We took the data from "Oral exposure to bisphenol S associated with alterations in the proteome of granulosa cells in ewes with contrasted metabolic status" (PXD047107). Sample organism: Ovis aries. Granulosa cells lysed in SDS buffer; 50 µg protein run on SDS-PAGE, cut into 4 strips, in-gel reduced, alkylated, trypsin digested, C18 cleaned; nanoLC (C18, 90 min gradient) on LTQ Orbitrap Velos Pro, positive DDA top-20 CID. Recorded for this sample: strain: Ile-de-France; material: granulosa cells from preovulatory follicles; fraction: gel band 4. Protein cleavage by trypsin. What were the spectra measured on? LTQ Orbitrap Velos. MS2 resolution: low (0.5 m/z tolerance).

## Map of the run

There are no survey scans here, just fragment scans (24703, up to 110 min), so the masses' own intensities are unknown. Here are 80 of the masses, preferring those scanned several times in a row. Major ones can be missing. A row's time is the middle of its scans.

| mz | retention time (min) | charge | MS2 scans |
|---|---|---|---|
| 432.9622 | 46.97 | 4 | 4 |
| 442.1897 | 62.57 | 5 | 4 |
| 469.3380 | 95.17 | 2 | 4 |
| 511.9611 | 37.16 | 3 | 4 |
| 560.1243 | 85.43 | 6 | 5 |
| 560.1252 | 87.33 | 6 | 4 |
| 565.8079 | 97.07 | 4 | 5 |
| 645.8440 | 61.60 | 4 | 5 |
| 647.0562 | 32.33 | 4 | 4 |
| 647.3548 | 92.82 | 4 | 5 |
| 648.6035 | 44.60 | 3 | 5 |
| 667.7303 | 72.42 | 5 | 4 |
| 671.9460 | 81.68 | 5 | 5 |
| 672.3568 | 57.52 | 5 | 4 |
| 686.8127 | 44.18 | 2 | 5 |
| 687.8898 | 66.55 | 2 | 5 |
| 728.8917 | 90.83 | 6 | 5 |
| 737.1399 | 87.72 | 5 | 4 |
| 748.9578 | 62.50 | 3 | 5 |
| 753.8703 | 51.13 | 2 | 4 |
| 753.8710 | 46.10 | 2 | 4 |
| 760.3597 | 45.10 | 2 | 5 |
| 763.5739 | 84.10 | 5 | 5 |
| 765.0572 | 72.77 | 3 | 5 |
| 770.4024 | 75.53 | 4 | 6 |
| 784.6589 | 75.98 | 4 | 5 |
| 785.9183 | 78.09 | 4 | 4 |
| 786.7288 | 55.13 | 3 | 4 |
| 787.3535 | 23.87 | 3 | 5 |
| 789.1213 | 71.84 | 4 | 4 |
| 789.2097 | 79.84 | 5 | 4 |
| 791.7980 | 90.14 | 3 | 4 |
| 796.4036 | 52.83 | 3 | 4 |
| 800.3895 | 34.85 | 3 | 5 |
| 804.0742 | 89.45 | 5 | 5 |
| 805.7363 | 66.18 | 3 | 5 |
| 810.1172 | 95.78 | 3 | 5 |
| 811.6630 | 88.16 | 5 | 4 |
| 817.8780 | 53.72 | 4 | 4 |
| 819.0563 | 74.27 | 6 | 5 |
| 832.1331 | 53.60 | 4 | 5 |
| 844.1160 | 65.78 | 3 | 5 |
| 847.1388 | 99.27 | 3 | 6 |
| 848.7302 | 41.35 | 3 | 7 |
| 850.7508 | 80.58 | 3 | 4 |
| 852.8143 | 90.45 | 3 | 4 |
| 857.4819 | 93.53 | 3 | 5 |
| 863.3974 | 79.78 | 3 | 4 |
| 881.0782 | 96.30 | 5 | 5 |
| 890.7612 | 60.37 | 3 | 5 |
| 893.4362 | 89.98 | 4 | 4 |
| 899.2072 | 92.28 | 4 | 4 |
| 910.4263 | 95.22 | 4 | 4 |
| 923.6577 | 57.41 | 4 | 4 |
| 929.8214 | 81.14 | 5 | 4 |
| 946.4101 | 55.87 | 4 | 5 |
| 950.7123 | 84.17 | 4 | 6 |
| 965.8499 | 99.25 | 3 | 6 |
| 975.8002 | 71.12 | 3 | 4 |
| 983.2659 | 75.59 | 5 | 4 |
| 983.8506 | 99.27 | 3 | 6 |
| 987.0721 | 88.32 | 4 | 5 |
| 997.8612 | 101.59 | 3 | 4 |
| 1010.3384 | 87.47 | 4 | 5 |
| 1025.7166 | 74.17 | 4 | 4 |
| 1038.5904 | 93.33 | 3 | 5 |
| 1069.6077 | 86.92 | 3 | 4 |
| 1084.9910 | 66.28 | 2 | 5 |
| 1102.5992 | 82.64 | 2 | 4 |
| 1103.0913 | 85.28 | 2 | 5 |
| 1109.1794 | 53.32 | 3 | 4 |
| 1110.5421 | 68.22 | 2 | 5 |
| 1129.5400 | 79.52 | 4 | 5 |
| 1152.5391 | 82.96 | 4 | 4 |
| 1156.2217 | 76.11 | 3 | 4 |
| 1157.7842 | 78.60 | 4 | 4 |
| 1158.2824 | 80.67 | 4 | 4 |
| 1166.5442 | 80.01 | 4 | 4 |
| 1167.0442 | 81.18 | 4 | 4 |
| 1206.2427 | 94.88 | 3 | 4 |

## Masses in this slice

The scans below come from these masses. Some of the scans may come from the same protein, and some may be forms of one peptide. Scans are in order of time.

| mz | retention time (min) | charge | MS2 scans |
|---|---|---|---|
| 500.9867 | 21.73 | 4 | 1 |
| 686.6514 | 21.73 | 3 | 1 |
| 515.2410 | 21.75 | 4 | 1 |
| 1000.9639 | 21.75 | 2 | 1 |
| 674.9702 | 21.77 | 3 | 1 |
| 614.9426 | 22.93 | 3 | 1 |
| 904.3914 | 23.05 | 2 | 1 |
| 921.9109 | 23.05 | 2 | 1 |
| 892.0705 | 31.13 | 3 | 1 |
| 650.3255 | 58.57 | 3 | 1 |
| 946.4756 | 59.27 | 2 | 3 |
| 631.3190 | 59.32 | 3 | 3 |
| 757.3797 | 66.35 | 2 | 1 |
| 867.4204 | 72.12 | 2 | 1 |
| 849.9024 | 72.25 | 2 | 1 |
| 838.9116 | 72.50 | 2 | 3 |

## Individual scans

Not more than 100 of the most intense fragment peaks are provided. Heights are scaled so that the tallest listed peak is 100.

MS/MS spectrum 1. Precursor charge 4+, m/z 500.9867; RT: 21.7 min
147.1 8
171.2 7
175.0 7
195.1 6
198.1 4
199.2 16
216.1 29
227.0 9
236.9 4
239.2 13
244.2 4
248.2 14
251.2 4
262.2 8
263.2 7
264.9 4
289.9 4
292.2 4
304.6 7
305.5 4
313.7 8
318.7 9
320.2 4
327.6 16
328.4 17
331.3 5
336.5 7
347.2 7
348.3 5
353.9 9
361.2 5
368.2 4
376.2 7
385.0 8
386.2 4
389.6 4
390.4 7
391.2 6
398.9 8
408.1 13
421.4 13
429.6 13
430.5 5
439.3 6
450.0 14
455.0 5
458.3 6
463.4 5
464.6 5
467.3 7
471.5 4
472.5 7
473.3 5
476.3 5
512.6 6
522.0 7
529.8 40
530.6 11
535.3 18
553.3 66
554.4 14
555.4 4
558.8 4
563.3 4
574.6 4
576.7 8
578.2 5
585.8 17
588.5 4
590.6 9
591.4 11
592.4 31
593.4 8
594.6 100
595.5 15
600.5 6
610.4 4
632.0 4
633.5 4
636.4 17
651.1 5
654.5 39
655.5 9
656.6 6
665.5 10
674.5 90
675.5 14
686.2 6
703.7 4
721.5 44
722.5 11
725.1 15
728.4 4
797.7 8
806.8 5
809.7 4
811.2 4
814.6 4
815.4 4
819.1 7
Plausible peptides:
1) SKSSYTC(+57.02)EVTHEGSTVTK (confidence 99%)
Source protein: Ig-like domain-containing protein (JEQ12_007521, A0A836CU14)
Peak assignments:
147.1  y1
199.2  b2-NH3
216.1  b2
248.2  y2
347.2  y3
353.9  y10(3+)
529.8  y10(2+)
535.3  y5
553.3  b5
554.4  b5+i
592.4  y6
593.4  y6+i
594.6  y11(2+)
654.5  b6
655.5  b6+i
674.5  y12(2+)
721.5  y7
722.5  y7+i
725.1  y13(2+) or b13-H2O(2+)

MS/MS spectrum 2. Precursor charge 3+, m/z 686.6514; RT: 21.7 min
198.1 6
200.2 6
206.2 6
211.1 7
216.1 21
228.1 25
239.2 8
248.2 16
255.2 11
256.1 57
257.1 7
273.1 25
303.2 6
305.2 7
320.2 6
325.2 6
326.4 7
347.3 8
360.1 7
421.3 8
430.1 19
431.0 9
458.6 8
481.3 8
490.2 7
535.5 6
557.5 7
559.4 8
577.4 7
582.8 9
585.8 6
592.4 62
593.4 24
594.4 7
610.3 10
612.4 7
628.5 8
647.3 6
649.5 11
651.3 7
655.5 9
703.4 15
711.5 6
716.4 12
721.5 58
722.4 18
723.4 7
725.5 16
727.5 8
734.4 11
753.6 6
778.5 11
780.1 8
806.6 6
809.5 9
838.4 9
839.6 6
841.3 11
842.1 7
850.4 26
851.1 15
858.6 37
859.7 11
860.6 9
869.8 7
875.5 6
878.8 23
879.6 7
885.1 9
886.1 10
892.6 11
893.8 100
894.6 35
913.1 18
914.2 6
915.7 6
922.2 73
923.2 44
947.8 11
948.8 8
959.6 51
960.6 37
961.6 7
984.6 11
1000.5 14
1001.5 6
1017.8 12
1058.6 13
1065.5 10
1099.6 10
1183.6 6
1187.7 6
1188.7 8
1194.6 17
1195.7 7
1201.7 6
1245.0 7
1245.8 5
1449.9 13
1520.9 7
Plausible peptides:
1) SK(+57.02)SSYTC(+57.02)EVTHEGSTVTK (confidence 40%)
2) (+57.02)-SKSSYTC(+57.02)EVTHEGSTVTK (confidence 25%)
3) none of these (confidence 35%)
The doubt is over which residue is modified.
Source protein: Ig-like domain-containing protein (JEQ12_007521, A0A836CU14), if the peptide is right
Peak assignments, assuming the first:
248.2  y2
255.2  b2-H2O
273.1  b2
347.3  y3
430.1  y8(2+)
535.5  y5
592.4  y6
593.4  y6+i
610.3  b5
703.4  y7-H2O
711.5  b6
721.5  y7
722.4  y7+i
850.4  y15(2+)
858.6  y8
859.7  y8+i
893.8  y16(2+)
959.6  y9
960.6  y9+i
1000.5  b8
1001.5  b8+i
1058.6  y10
1099.6  b9
1183.6  b10-NH3
1187.7  y11

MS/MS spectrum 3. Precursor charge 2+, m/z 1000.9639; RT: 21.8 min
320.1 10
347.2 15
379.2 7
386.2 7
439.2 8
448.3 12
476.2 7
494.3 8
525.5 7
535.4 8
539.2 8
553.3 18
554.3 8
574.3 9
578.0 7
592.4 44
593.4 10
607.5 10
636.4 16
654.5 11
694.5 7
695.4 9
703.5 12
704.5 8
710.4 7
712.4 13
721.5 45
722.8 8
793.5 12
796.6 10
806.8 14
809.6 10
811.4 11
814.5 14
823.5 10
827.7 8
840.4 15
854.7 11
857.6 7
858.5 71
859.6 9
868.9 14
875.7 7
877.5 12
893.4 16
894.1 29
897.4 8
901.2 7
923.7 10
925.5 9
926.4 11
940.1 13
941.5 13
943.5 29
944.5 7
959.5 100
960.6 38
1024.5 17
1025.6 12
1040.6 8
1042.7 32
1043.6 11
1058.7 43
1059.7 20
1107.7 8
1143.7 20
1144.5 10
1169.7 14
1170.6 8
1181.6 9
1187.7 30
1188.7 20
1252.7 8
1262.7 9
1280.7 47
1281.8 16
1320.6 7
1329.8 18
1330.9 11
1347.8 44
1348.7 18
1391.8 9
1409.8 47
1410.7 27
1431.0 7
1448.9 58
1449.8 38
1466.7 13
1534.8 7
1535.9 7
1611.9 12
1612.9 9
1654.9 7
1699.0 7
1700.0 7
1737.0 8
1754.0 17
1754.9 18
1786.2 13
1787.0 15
The same neutral mass as scan 1, at another charge and at about the same time. The peaks in common include scan 1's b5, b6, y3, y6 and y7.
Plausible peptides:
1) SKSSYTC(+57.02)EVTHEGSTVTK (confidence 99%)
Source protein: Ig-like domain-containing protein (JEQ12_007521, A0A836CU14)
Peak assignments:
347.2  y3
448.3  y4
525.5  a5
553.3  b5
554.3  b5+i
592.4  y6
593.4  y6+i
636.4  b6-H2O
654.5  b6
703.5  y7-H2O
721.5  y7
806.8  y14(2+)
814.5  b7
858.5  y8
859.6  y8+i
877.5  b16(2+)
925.5  b8-H2O
926.4  b8-NH3
943.5  b8
944.5  b8+i
959.5  y9
960.6  y9+i
1024.5  b9-H2O
1025.6  b9-H2O+i
1040.6  y10-H2O
1042.7  b9
1043.6  b9+i
1058.7  y10
1059.7  y10+i
1143.7  b10
1144.5  b10+i
1169.7  y11-H2O
1170.6  y11-H2O+i
1187.7  y11
1188.7  y11+i
1252.7  a11
1262.7  b11-H2O
1280.7  b11
1281.8  b11+i
1347.8  y12
1348.7  y12+i
1391.8  b12-H2O
1409.8  b12
1410.7  b12+i
1448.9  y13
1449.8  y13+i
1466.7  b13
1611.9  y14
1612.9  y14+i
1654.9  b15
1699.0  y15
1700.0  y15+i
1754.0  b16
1754.9  b16+i

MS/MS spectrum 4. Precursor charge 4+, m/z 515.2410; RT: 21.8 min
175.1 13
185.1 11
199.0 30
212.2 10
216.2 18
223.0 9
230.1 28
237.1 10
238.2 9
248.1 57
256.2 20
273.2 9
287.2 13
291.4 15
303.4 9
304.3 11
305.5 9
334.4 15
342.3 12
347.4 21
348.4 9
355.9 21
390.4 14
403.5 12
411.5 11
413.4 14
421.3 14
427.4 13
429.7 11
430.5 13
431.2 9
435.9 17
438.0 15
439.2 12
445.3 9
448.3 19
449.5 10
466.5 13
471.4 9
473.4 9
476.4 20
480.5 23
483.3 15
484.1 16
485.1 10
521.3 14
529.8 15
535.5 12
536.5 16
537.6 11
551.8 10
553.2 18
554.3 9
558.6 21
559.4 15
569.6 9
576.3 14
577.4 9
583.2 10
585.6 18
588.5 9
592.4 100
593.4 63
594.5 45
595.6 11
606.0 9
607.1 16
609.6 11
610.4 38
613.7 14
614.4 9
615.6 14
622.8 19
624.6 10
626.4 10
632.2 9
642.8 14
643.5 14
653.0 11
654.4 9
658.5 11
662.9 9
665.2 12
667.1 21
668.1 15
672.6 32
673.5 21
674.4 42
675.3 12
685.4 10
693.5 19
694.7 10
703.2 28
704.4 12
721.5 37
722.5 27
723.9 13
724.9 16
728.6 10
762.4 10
Plausible peptides:
1) SK(+57.02)SSYTC(+57.02)EVTHEGSTVTK (confidence 35%)
2) (+57.02)-SKSSYTC(+57.02)EVTHEGSTVTK (confidence 25%)
3) none of these (confidence 40%)
The doubt is over which residue is modified.
Source protein: Ig-like domain-containing protein (JEQ12_007521, A0A836CU14), if the peptide is right
Peak assignments, assuming the first:
248.1  y2
273.2  b2
448.3  y4
480.5  y9(2+)
535.5  y5
592.4  y6
610.4  b5
674.4  y12(2+)
721.5  y7
762.4  b13(2+)

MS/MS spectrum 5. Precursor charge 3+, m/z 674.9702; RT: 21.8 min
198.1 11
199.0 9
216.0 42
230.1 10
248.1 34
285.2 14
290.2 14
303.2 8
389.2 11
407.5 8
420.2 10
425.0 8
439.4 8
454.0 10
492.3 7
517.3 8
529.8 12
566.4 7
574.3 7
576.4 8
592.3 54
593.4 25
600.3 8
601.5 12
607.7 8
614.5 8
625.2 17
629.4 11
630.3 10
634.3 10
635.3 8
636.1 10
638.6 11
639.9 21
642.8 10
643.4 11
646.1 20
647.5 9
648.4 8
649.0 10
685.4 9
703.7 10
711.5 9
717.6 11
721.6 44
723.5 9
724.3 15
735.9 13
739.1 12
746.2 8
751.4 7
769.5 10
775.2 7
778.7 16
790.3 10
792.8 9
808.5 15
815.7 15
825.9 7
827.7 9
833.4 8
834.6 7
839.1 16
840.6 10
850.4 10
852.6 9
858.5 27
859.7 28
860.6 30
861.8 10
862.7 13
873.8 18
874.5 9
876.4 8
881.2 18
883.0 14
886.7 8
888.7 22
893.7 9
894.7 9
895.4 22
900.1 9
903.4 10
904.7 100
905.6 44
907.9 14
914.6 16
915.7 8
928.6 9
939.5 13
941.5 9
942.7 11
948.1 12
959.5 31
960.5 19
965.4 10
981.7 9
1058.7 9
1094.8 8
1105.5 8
Relative to scan 1, the neutral mass is about 21.97 Da heavier. Recurring here: that scan's b2, y2, y6, y7 and y10(2+). Shifted by that mass, divided by the ion's charge: scan 1's y12(2+) to 685.4.
Plausible peptides:
1) SKSSYTC(+57.02)EVTHEGSTVTK plus a sodium ion in place of a proton (+21.982 Da), site not determined (confidence 90%)
Source protein: Ig-like domain-containing protein (JEQ12_007521, A0A836CU14)
Peak assignments:
198.1  b2-H2O
216.0  b2
248.1  y2
303.2  b3
517.3  y5-H2O
529.8  y10(2+)
592.3  y6
593.4  y6+i
685.4  y12(2+)
721.6  y7
735.9  y13(2+) or b13-H2O(2+)
839.1  b15(2+)
858.5  y8
860.6  y15(2+)
904.7  y16(2+)
959.5  y9
960.5  y9+i
965.4  b8
1058.7  y10

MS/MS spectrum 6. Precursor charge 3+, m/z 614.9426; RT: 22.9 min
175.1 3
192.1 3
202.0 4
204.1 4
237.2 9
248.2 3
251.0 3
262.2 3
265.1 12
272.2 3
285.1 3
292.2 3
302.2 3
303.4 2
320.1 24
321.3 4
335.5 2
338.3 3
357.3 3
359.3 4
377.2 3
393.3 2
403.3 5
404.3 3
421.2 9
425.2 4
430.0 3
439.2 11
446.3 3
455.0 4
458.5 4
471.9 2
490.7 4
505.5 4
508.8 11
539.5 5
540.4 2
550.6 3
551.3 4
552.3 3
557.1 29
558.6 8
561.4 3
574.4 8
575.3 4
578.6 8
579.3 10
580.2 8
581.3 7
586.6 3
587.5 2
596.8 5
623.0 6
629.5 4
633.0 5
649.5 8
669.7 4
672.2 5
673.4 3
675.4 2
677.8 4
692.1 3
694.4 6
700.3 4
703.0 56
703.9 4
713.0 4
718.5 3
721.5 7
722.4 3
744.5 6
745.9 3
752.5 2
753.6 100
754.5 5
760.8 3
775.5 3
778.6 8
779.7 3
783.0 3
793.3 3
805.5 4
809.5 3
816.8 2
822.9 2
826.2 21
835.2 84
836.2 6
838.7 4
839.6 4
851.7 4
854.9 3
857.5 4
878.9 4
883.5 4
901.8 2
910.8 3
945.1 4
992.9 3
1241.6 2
Plausible peptides: unidentified

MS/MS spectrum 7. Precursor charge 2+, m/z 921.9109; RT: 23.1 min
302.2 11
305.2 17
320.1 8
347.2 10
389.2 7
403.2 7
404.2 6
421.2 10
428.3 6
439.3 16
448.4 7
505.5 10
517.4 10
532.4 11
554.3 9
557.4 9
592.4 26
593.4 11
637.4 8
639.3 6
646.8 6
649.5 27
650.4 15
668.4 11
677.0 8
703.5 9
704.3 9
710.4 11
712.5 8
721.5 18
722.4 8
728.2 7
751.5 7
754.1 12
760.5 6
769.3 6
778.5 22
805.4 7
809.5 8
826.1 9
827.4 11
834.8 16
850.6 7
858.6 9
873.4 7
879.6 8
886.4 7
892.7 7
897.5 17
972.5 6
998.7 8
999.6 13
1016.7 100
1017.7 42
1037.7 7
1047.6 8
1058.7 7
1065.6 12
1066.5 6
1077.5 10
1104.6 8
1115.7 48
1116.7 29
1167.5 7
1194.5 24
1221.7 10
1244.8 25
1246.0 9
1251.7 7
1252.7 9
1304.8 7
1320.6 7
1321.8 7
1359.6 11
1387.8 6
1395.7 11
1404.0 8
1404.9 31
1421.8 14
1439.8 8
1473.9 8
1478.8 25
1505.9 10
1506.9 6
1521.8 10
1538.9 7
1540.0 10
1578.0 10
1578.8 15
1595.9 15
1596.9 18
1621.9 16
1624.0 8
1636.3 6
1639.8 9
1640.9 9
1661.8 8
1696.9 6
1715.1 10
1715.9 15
Plausible peptides: unidentified

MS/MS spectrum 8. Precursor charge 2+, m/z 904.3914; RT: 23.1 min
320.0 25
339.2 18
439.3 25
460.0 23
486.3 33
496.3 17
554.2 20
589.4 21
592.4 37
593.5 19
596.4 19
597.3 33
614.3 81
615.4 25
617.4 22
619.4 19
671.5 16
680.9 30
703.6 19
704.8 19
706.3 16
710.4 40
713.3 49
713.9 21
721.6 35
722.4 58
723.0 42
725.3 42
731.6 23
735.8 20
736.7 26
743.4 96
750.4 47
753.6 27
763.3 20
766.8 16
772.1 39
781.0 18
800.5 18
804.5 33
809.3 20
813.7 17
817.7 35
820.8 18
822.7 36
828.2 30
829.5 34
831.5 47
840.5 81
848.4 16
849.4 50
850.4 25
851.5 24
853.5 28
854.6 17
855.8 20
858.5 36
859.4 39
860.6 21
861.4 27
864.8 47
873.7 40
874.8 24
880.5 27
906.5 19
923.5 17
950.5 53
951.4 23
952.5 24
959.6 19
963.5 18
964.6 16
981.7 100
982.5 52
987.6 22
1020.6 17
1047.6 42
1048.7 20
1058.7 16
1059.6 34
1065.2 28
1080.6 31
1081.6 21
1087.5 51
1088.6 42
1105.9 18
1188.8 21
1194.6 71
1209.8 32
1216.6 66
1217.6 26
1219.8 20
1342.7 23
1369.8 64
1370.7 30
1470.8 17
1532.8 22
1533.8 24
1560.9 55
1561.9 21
Compared with scan 5, this peptide measures about 215.12 Da lighter. Recurring here: that scan's y6, y7, y8, y9 and y10. Shifted by that mass: scan 5's b8 to 750.4 (b6 here).
Plausible peptides:
1) SSYTC(+57.02)EVTHEGSTVTK and a sodium ion in place of a proton (+21.982 Da), position not fixed by the fragments (confidence 90%)
Source protein: Ig-like domain-containing protein (JEQ12_007521, A0A836CU14)
Peak assignments:
439.3  b4
592.4  y6
593.5  y6+i
703.6  y7-H2O
721.6  y7
750.4  b6
817.7  y14(2+)
831.5  b15(2+) or b7-H2O
849.4  b7
850.4  b7+i
858.5  y8
950.5  b8
951.4  b8+i
959.6  y9
1058.7  y10
1087.5  b9
1088.6  b9+i
1209.8  y11
1216.6  b10
1217.6  b10+i
1342.7  b12-H2O
1369.8  y12
1370.7  y12+i
1470.8  y13
1560.9  b14
1561.9  b14+i

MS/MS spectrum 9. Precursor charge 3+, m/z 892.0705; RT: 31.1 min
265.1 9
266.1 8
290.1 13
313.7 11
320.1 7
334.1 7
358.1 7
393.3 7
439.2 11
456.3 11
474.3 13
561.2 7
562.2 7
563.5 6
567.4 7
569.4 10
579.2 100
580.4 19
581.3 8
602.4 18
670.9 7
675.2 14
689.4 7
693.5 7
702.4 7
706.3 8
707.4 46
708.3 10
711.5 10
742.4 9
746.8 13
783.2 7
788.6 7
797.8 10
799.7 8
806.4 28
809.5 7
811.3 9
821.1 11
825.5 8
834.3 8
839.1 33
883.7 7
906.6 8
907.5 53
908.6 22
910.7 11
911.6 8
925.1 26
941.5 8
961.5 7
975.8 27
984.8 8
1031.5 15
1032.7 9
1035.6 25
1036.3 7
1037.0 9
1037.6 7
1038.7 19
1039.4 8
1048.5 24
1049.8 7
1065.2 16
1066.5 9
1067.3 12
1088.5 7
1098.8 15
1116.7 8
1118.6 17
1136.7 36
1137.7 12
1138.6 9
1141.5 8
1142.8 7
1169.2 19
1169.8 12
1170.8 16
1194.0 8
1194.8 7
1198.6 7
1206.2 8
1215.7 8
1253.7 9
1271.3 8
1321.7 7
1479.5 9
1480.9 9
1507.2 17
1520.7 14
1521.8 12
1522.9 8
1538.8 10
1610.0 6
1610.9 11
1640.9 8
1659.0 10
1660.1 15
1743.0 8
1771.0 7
Plausible peptides:
1) SSYTC(+57.02)EVTHEGSTVTKTVKPSEC(+57.02)S (confidence 99%)
Source protein: Ig-like domain-containing protein (JEQ12_007521, A0A836CU14)
Peak assignments:
320.1  b3-H2O
439.2  b4
561.2  y5-H2O
579.2  y5
689.4  y6-H2O
707.4  y6
708.3  y6+i
711.5  b13-H2O(2+)
806.4  y7
907.5  y8
908.6  y8+i
984.8  b18(2+)
1035.6  y9
1038.7  y19(2+)
1048.5  b19(2+)
1118.6  y20(2+) or y10-H2O
1136.7  y10
1137.7  y10+i
1169.2  y21(2+)
1480.9  y14
1538.8  b14

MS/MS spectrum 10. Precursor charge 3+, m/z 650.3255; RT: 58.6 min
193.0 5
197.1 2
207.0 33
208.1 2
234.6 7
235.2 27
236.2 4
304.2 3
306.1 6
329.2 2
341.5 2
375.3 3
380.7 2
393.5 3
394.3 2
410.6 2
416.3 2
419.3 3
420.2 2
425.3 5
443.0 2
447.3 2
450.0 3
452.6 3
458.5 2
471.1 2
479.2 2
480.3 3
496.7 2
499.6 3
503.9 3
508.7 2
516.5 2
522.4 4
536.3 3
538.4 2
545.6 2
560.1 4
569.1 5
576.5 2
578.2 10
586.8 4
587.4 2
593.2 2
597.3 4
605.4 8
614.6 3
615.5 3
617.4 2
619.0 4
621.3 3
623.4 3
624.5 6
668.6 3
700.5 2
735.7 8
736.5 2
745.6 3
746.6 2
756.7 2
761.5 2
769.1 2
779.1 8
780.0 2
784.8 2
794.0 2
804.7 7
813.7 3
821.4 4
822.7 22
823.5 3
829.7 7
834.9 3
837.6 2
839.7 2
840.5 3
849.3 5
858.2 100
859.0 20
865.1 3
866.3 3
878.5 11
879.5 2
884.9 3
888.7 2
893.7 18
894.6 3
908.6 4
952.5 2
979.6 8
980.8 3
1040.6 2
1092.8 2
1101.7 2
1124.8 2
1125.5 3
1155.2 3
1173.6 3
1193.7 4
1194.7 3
Plausible peptides:
1) YAASSYLTLTGSEWK(+57.02)SK (confidence 60%)
2) YAASSYLTLTGSEWKSK(+57.02) (confidence 10%)
3) none of these (confidence 30%)
The doubt is over which residue is modified.
Source protein: Ig-like domain-containing protein (JEQ12_007521, A0A836CU14), if the peptide is right
Peak assignments, assuming the first:
207.0  a2
235.2  b2
306.1  b3
419.3  y3
480.3  b5
605.4  y4
779.1  y13(2+)
821.4  y6
822.7  y14(2+)
858.2  y15(2+)
878.5  y7
879.5  y7+i
893.7  y16(2+)
979.6  y8
980.8  y8+i
1193.7  y10
1194.7  y10+i

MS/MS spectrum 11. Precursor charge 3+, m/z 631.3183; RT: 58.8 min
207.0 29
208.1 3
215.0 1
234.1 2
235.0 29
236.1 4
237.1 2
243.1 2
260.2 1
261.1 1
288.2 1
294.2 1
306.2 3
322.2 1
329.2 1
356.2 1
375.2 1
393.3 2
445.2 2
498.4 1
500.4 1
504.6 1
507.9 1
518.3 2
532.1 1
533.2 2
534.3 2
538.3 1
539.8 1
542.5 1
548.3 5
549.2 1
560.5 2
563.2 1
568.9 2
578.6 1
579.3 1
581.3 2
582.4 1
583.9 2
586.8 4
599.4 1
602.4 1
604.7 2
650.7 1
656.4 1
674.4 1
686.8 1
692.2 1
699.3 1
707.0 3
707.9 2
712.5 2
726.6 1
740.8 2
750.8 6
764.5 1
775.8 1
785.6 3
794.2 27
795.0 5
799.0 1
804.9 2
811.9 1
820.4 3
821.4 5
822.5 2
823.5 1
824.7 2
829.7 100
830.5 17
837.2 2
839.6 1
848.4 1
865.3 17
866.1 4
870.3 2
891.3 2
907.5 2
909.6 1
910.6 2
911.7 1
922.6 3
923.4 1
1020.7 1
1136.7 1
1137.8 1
Plausible peptides:
1) YAASSYLTLTGSEWKSK (confidence 99%)
Source protein: Ig-like domain-containing protein (JEQ12_007521, A0A836CU14)
Peak assignments:
207.0  a2
234.1  y2
235.0  b2
306.2  b3
548.3  y4
549.2  y4+i
568.9  y10(2+)
707.0  y12(2+)
794.2  y14(2+)
820.4  y15-H2O(2+)
821.4  y7
822.5  y7+i
829.7  y15(2+) or b15(2+)
865.3  y16(2+)

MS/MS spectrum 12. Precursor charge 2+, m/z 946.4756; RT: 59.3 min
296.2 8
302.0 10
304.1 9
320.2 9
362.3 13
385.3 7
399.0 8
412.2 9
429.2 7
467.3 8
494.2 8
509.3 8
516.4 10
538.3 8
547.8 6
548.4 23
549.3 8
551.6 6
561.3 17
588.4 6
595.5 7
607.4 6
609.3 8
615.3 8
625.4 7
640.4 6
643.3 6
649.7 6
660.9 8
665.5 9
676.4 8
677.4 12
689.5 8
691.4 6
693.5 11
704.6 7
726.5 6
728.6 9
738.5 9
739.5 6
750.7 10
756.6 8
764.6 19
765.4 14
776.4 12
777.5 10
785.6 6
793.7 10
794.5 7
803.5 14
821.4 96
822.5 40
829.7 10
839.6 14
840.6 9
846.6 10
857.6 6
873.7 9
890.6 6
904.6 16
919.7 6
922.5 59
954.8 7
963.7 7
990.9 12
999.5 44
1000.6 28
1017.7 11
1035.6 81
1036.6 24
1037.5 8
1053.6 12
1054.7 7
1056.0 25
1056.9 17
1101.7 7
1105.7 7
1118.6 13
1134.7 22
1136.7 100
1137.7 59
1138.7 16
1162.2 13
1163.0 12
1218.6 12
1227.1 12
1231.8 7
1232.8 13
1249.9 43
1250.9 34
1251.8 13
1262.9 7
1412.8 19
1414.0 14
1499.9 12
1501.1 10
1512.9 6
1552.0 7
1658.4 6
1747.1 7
Plausible peptides:
1) YAASSYLTLTGSEWKSK (confidence 99%)
Source protein: Ig-like domain-containing protein (JEQ12_007521, A0A836CU14)
Peak assignments:
362.3  y3
509.3  y9-H2O(2+)
548.4  y4
549.3  y4+i
615.3  a6
643.3  b6
677.4  y5
738.5  b7-H2O
750.7  y13(2+)
756.6  b7
764.6  y6
803.5  y7-H2O
821.4  y7
822.5  y7+i
829.7  y15(2+)
857.6  b8
873.7  b16(2+)
922.5  y8
1035.6  y9
1036.6  y9+i
1053.6  b10-H2O
1054.7  b10-H2O+i
1118.6  y10-H2O
1136.7  y10
1137.7  y10+i
1231.8  y11-H2O
1249.9  y11
1250.9  y11+i
1412.8  y12
1414.0  y12+i
1499.9  y13
1501.1  y13+i
1512.9  b14-H2O

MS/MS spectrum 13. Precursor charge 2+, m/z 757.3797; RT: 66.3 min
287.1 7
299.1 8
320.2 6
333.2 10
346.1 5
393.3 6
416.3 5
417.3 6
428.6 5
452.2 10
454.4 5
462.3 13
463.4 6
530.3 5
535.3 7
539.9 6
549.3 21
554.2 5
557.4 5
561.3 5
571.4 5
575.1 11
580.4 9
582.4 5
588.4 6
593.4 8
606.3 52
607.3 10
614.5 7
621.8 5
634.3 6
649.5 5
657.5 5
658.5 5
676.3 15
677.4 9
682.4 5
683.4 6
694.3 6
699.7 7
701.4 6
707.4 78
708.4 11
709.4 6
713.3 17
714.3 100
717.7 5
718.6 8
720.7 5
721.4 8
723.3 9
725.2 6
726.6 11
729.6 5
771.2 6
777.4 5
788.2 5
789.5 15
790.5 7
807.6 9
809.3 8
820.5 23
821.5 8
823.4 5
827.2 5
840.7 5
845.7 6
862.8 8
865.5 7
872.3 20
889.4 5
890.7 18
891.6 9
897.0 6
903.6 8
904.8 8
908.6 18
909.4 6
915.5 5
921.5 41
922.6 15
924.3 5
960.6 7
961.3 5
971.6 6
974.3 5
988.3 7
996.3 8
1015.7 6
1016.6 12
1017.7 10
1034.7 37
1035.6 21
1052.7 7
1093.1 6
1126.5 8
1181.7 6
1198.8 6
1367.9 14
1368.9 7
Plausible peptides:
1) AASSYLTLTGSEWK (confidence 99%)
Source protein: Ig-like domain-containing protein (JEQ12_007521, A0A836CU14)
Peak assignments:
299.1  b4-H2O
333.2  y2
452.2  a5
462.3  y3 or b5-H2O
549.3  y4
588.4  y5-H2O
593.4  b6
606.3  y5
607.3  y5+i
676.3  b7-H2O
677.4  b7-H2O+i
694.3  b7
707.4  y6
708.4  y6+i
789.5  b8-H2O
790.5  b8-H2O+i
807.6  b8
820.5  y7
821.5  y7+i
890.7  b9-H2O
891.6  b9-H2O+i
903.6  y8-H2O
908.6  b9
921.5  y8
922.6  y8+i
1016.6  y9-H2O
1017.7  y9-H2O+i
1034.7  y9
1035.6  y9+i
1052.7  b11
1181.7  b12
1367.9  b13
1368.9  b13+i

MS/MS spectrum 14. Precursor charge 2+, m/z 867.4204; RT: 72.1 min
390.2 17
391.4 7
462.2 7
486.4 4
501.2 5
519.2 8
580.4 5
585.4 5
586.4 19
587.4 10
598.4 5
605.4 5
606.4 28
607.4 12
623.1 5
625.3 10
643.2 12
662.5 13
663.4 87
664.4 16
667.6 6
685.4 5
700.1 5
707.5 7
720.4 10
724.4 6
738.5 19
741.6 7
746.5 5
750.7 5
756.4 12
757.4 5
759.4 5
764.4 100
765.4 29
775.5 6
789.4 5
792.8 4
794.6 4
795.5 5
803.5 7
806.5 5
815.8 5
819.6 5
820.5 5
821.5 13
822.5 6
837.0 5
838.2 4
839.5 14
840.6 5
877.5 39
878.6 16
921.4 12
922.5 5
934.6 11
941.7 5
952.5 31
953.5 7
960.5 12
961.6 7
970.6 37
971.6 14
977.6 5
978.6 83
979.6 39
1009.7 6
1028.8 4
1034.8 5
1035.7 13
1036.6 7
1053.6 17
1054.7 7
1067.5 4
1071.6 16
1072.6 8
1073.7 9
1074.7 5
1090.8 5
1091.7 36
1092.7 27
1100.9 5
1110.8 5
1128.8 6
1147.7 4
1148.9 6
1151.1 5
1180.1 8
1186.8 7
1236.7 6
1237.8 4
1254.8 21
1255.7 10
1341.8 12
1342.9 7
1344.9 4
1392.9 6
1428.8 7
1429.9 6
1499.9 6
Plausible peptides: not identified

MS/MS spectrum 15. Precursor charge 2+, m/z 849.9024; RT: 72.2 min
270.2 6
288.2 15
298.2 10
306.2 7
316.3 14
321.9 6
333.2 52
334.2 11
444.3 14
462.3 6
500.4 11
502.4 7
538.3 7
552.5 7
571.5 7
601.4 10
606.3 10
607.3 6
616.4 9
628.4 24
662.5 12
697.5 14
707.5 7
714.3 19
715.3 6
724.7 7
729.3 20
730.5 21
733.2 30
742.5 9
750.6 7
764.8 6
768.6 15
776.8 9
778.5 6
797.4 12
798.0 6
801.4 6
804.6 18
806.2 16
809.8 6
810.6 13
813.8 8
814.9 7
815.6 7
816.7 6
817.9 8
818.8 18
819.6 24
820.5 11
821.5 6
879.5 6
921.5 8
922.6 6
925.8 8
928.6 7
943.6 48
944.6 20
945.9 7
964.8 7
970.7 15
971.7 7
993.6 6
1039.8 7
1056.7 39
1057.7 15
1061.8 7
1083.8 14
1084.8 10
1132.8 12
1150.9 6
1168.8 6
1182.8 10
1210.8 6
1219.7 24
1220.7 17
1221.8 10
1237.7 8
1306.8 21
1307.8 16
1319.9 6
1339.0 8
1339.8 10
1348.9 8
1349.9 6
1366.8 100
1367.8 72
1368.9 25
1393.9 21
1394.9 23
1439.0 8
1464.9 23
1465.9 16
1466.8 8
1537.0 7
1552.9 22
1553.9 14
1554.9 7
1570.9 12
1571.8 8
Plausible peptides: unknown

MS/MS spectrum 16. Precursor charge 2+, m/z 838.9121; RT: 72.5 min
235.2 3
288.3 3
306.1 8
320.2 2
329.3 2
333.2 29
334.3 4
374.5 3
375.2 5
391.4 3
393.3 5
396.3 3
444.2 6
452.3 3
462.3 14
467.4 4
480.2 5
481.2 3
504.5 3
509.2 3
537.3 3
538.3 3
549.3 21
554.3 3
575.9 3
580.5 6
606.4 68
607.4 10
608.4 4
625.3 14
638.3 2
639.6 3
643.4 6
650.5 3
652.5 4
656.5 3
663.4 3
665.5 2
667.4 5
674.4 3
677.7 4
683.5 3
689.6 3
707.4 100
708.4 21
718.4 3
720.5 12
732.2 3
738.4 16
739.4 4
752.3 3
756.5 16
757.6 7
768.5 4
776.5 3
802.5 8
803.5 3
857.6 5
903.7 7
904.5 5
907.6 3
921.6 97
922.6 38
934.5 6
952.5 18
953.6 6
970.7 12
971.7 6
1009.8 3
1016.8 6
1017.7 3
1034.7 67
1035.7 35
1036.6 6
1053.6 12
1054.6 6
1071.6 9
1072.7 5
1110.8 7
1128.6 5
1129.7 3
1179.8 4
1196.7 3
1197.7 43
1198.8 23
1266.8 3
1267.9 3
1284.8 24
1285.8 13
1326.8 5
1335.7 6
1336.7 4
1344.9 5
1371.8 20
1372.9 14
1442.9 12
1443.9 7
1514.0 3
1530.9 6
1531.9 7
Relative to scan 13, the neutral mass is about 163.06 Da heavier. Recurring here: that scan's y2, y4, y5, y6, y8 and y9. Moved by the same mass: scan 13's b6 to 756.5 (b7 here), b7 to 857.6 (b8 here), b8 to 970.7 (b9 here), b9 to 1071.6 (b10 here), b13 to 1530.9 (b14 here).
Plausible peptides:
1) YAASSYLTLTGSEWK (confidence 99%)
Source protein: Ig-like domain-containing protein (JEQ12_007521, A0A836CU14)
Peak assignments:
235.2  b2
288.3  b3-H2O
333.2  y2
375.2  b4-H2O
393.3  b4
444.2  y3-H2O
462.3  y3 or b5-H2O
480.2  b5
549.3  y4
606.4  y5
607.4  y5+i
625.3  b6-H2O
643.4  b6
707.4  y6
708.4  y6+i
738.4  b7-H2O
739.4  b7-H2O+i
756.5  b7
802.5  y7-H2O
857.6  b8
921.6  y8
922.6  y8+i
952.5  b9-H2O
953.6  b9-H2O+i
970.7  b9
971.7  b9+i
1034.7  y9
1035.7  y9+i
1053.6  b10-H2O
1054.6  b10-H2O+i
1071.6  b10
1072.7  b10+i
1128.6  b11
1129.7  b11+i
1179.8  y10-H2O
1197.7  y10
1198.8  y10+i
1266.8  y11-H2O
1267.9  y11-H2O+i
1284.8  y11
1285.8  y11+i
1326.8  b13-H2O
1371.8  y12
1372.9  y12+i
1442.9  y13
1443.9  y13+i
1530.9  b14
1531.9  b14+i

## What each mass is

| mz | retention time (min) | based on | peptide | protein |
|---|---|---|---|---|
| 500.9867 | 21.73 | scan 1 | SKSSYTC(+57.02)EVTHEGSTVTK | Ig-like domain-containing protein (A0A836CU14) |
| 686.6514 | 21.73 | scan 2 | SK(+57.02)SSYTC(+57.02)EVTHEGSTVTK (only a guess) | Ig-like domain-containing protein (A0A836CU14), if the peptide is right |
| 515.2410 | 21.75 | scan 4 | SK(+57.02)SSYTC(+57.02)EVTHEGSTVTK (only a guess) | Ig-like domain-containing protein (A0A836CU14), if the peptide is right |
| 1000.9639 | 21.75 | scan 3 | SKSSYTC(+57.02)EVTHEGSTVTK | Ig-like domain-containing protein (A0A836CU14) |
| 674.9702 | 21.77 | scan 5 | SKSSYTC(+57.02)EVTHEGSTVTK and a sodium ion in place of a proton (+21.982 Da), position not fixed by the fragments | Ig-like domain-containing protein (A0A836CU14) |
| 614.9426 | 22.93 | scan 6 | unknown | - |
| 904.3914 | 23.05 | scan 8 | SSYTC(+57.02)EVTHEGSTVTK plus a sodium ion in place of a proton (+21.982 Da), site not determined | Ig-like domain-containing protein (A0A836CU14) |
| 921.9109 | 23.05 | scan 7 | unknown | - |
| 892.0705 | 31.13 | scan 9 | SSYTC(+57.02)EVTHEGSTVTKTVKPSEC(+57.02)S | Ig-like domain-containing protein (A0A836CU14) |
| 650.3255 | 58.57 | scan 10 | YAASSYLTLTGSEWK(+57.02)SK (uncertain) | Ig-like domain-containing protein (A0A836CU14), if the peptide is right |
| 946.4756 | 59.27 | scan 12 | YAASSYLTLTGSEWKSK | Ig-like domain-containing protein (A0A836CU14) |
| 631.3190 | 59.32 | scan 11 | YAASSYLTLTGSEWKSK | Ig-like domain-containing protein (A0A836CU14) |
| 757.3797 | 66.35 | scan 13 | AASSYLTLTGSEWK | Ig-like domain-containing protein (A0A836CU14) |
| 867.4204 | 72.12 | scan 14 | unknown | - |
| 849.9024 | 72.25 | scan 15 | unknown | - |
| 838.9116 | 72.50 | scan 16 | YAASSYLTLTGSEWK | Ig-like domain-containing protein (A0A836CU14) |

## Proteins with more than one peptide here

- Scans 1, 3, 5, 8, 9, 11, 12, 13 and 16: 6 peptides of Ig-like domain-containing protein (JEQ12_007521, A0A836CU14). These scans cover residues 415-455 of its 455 residues. Scans 2, 4 and 10 may belong here too.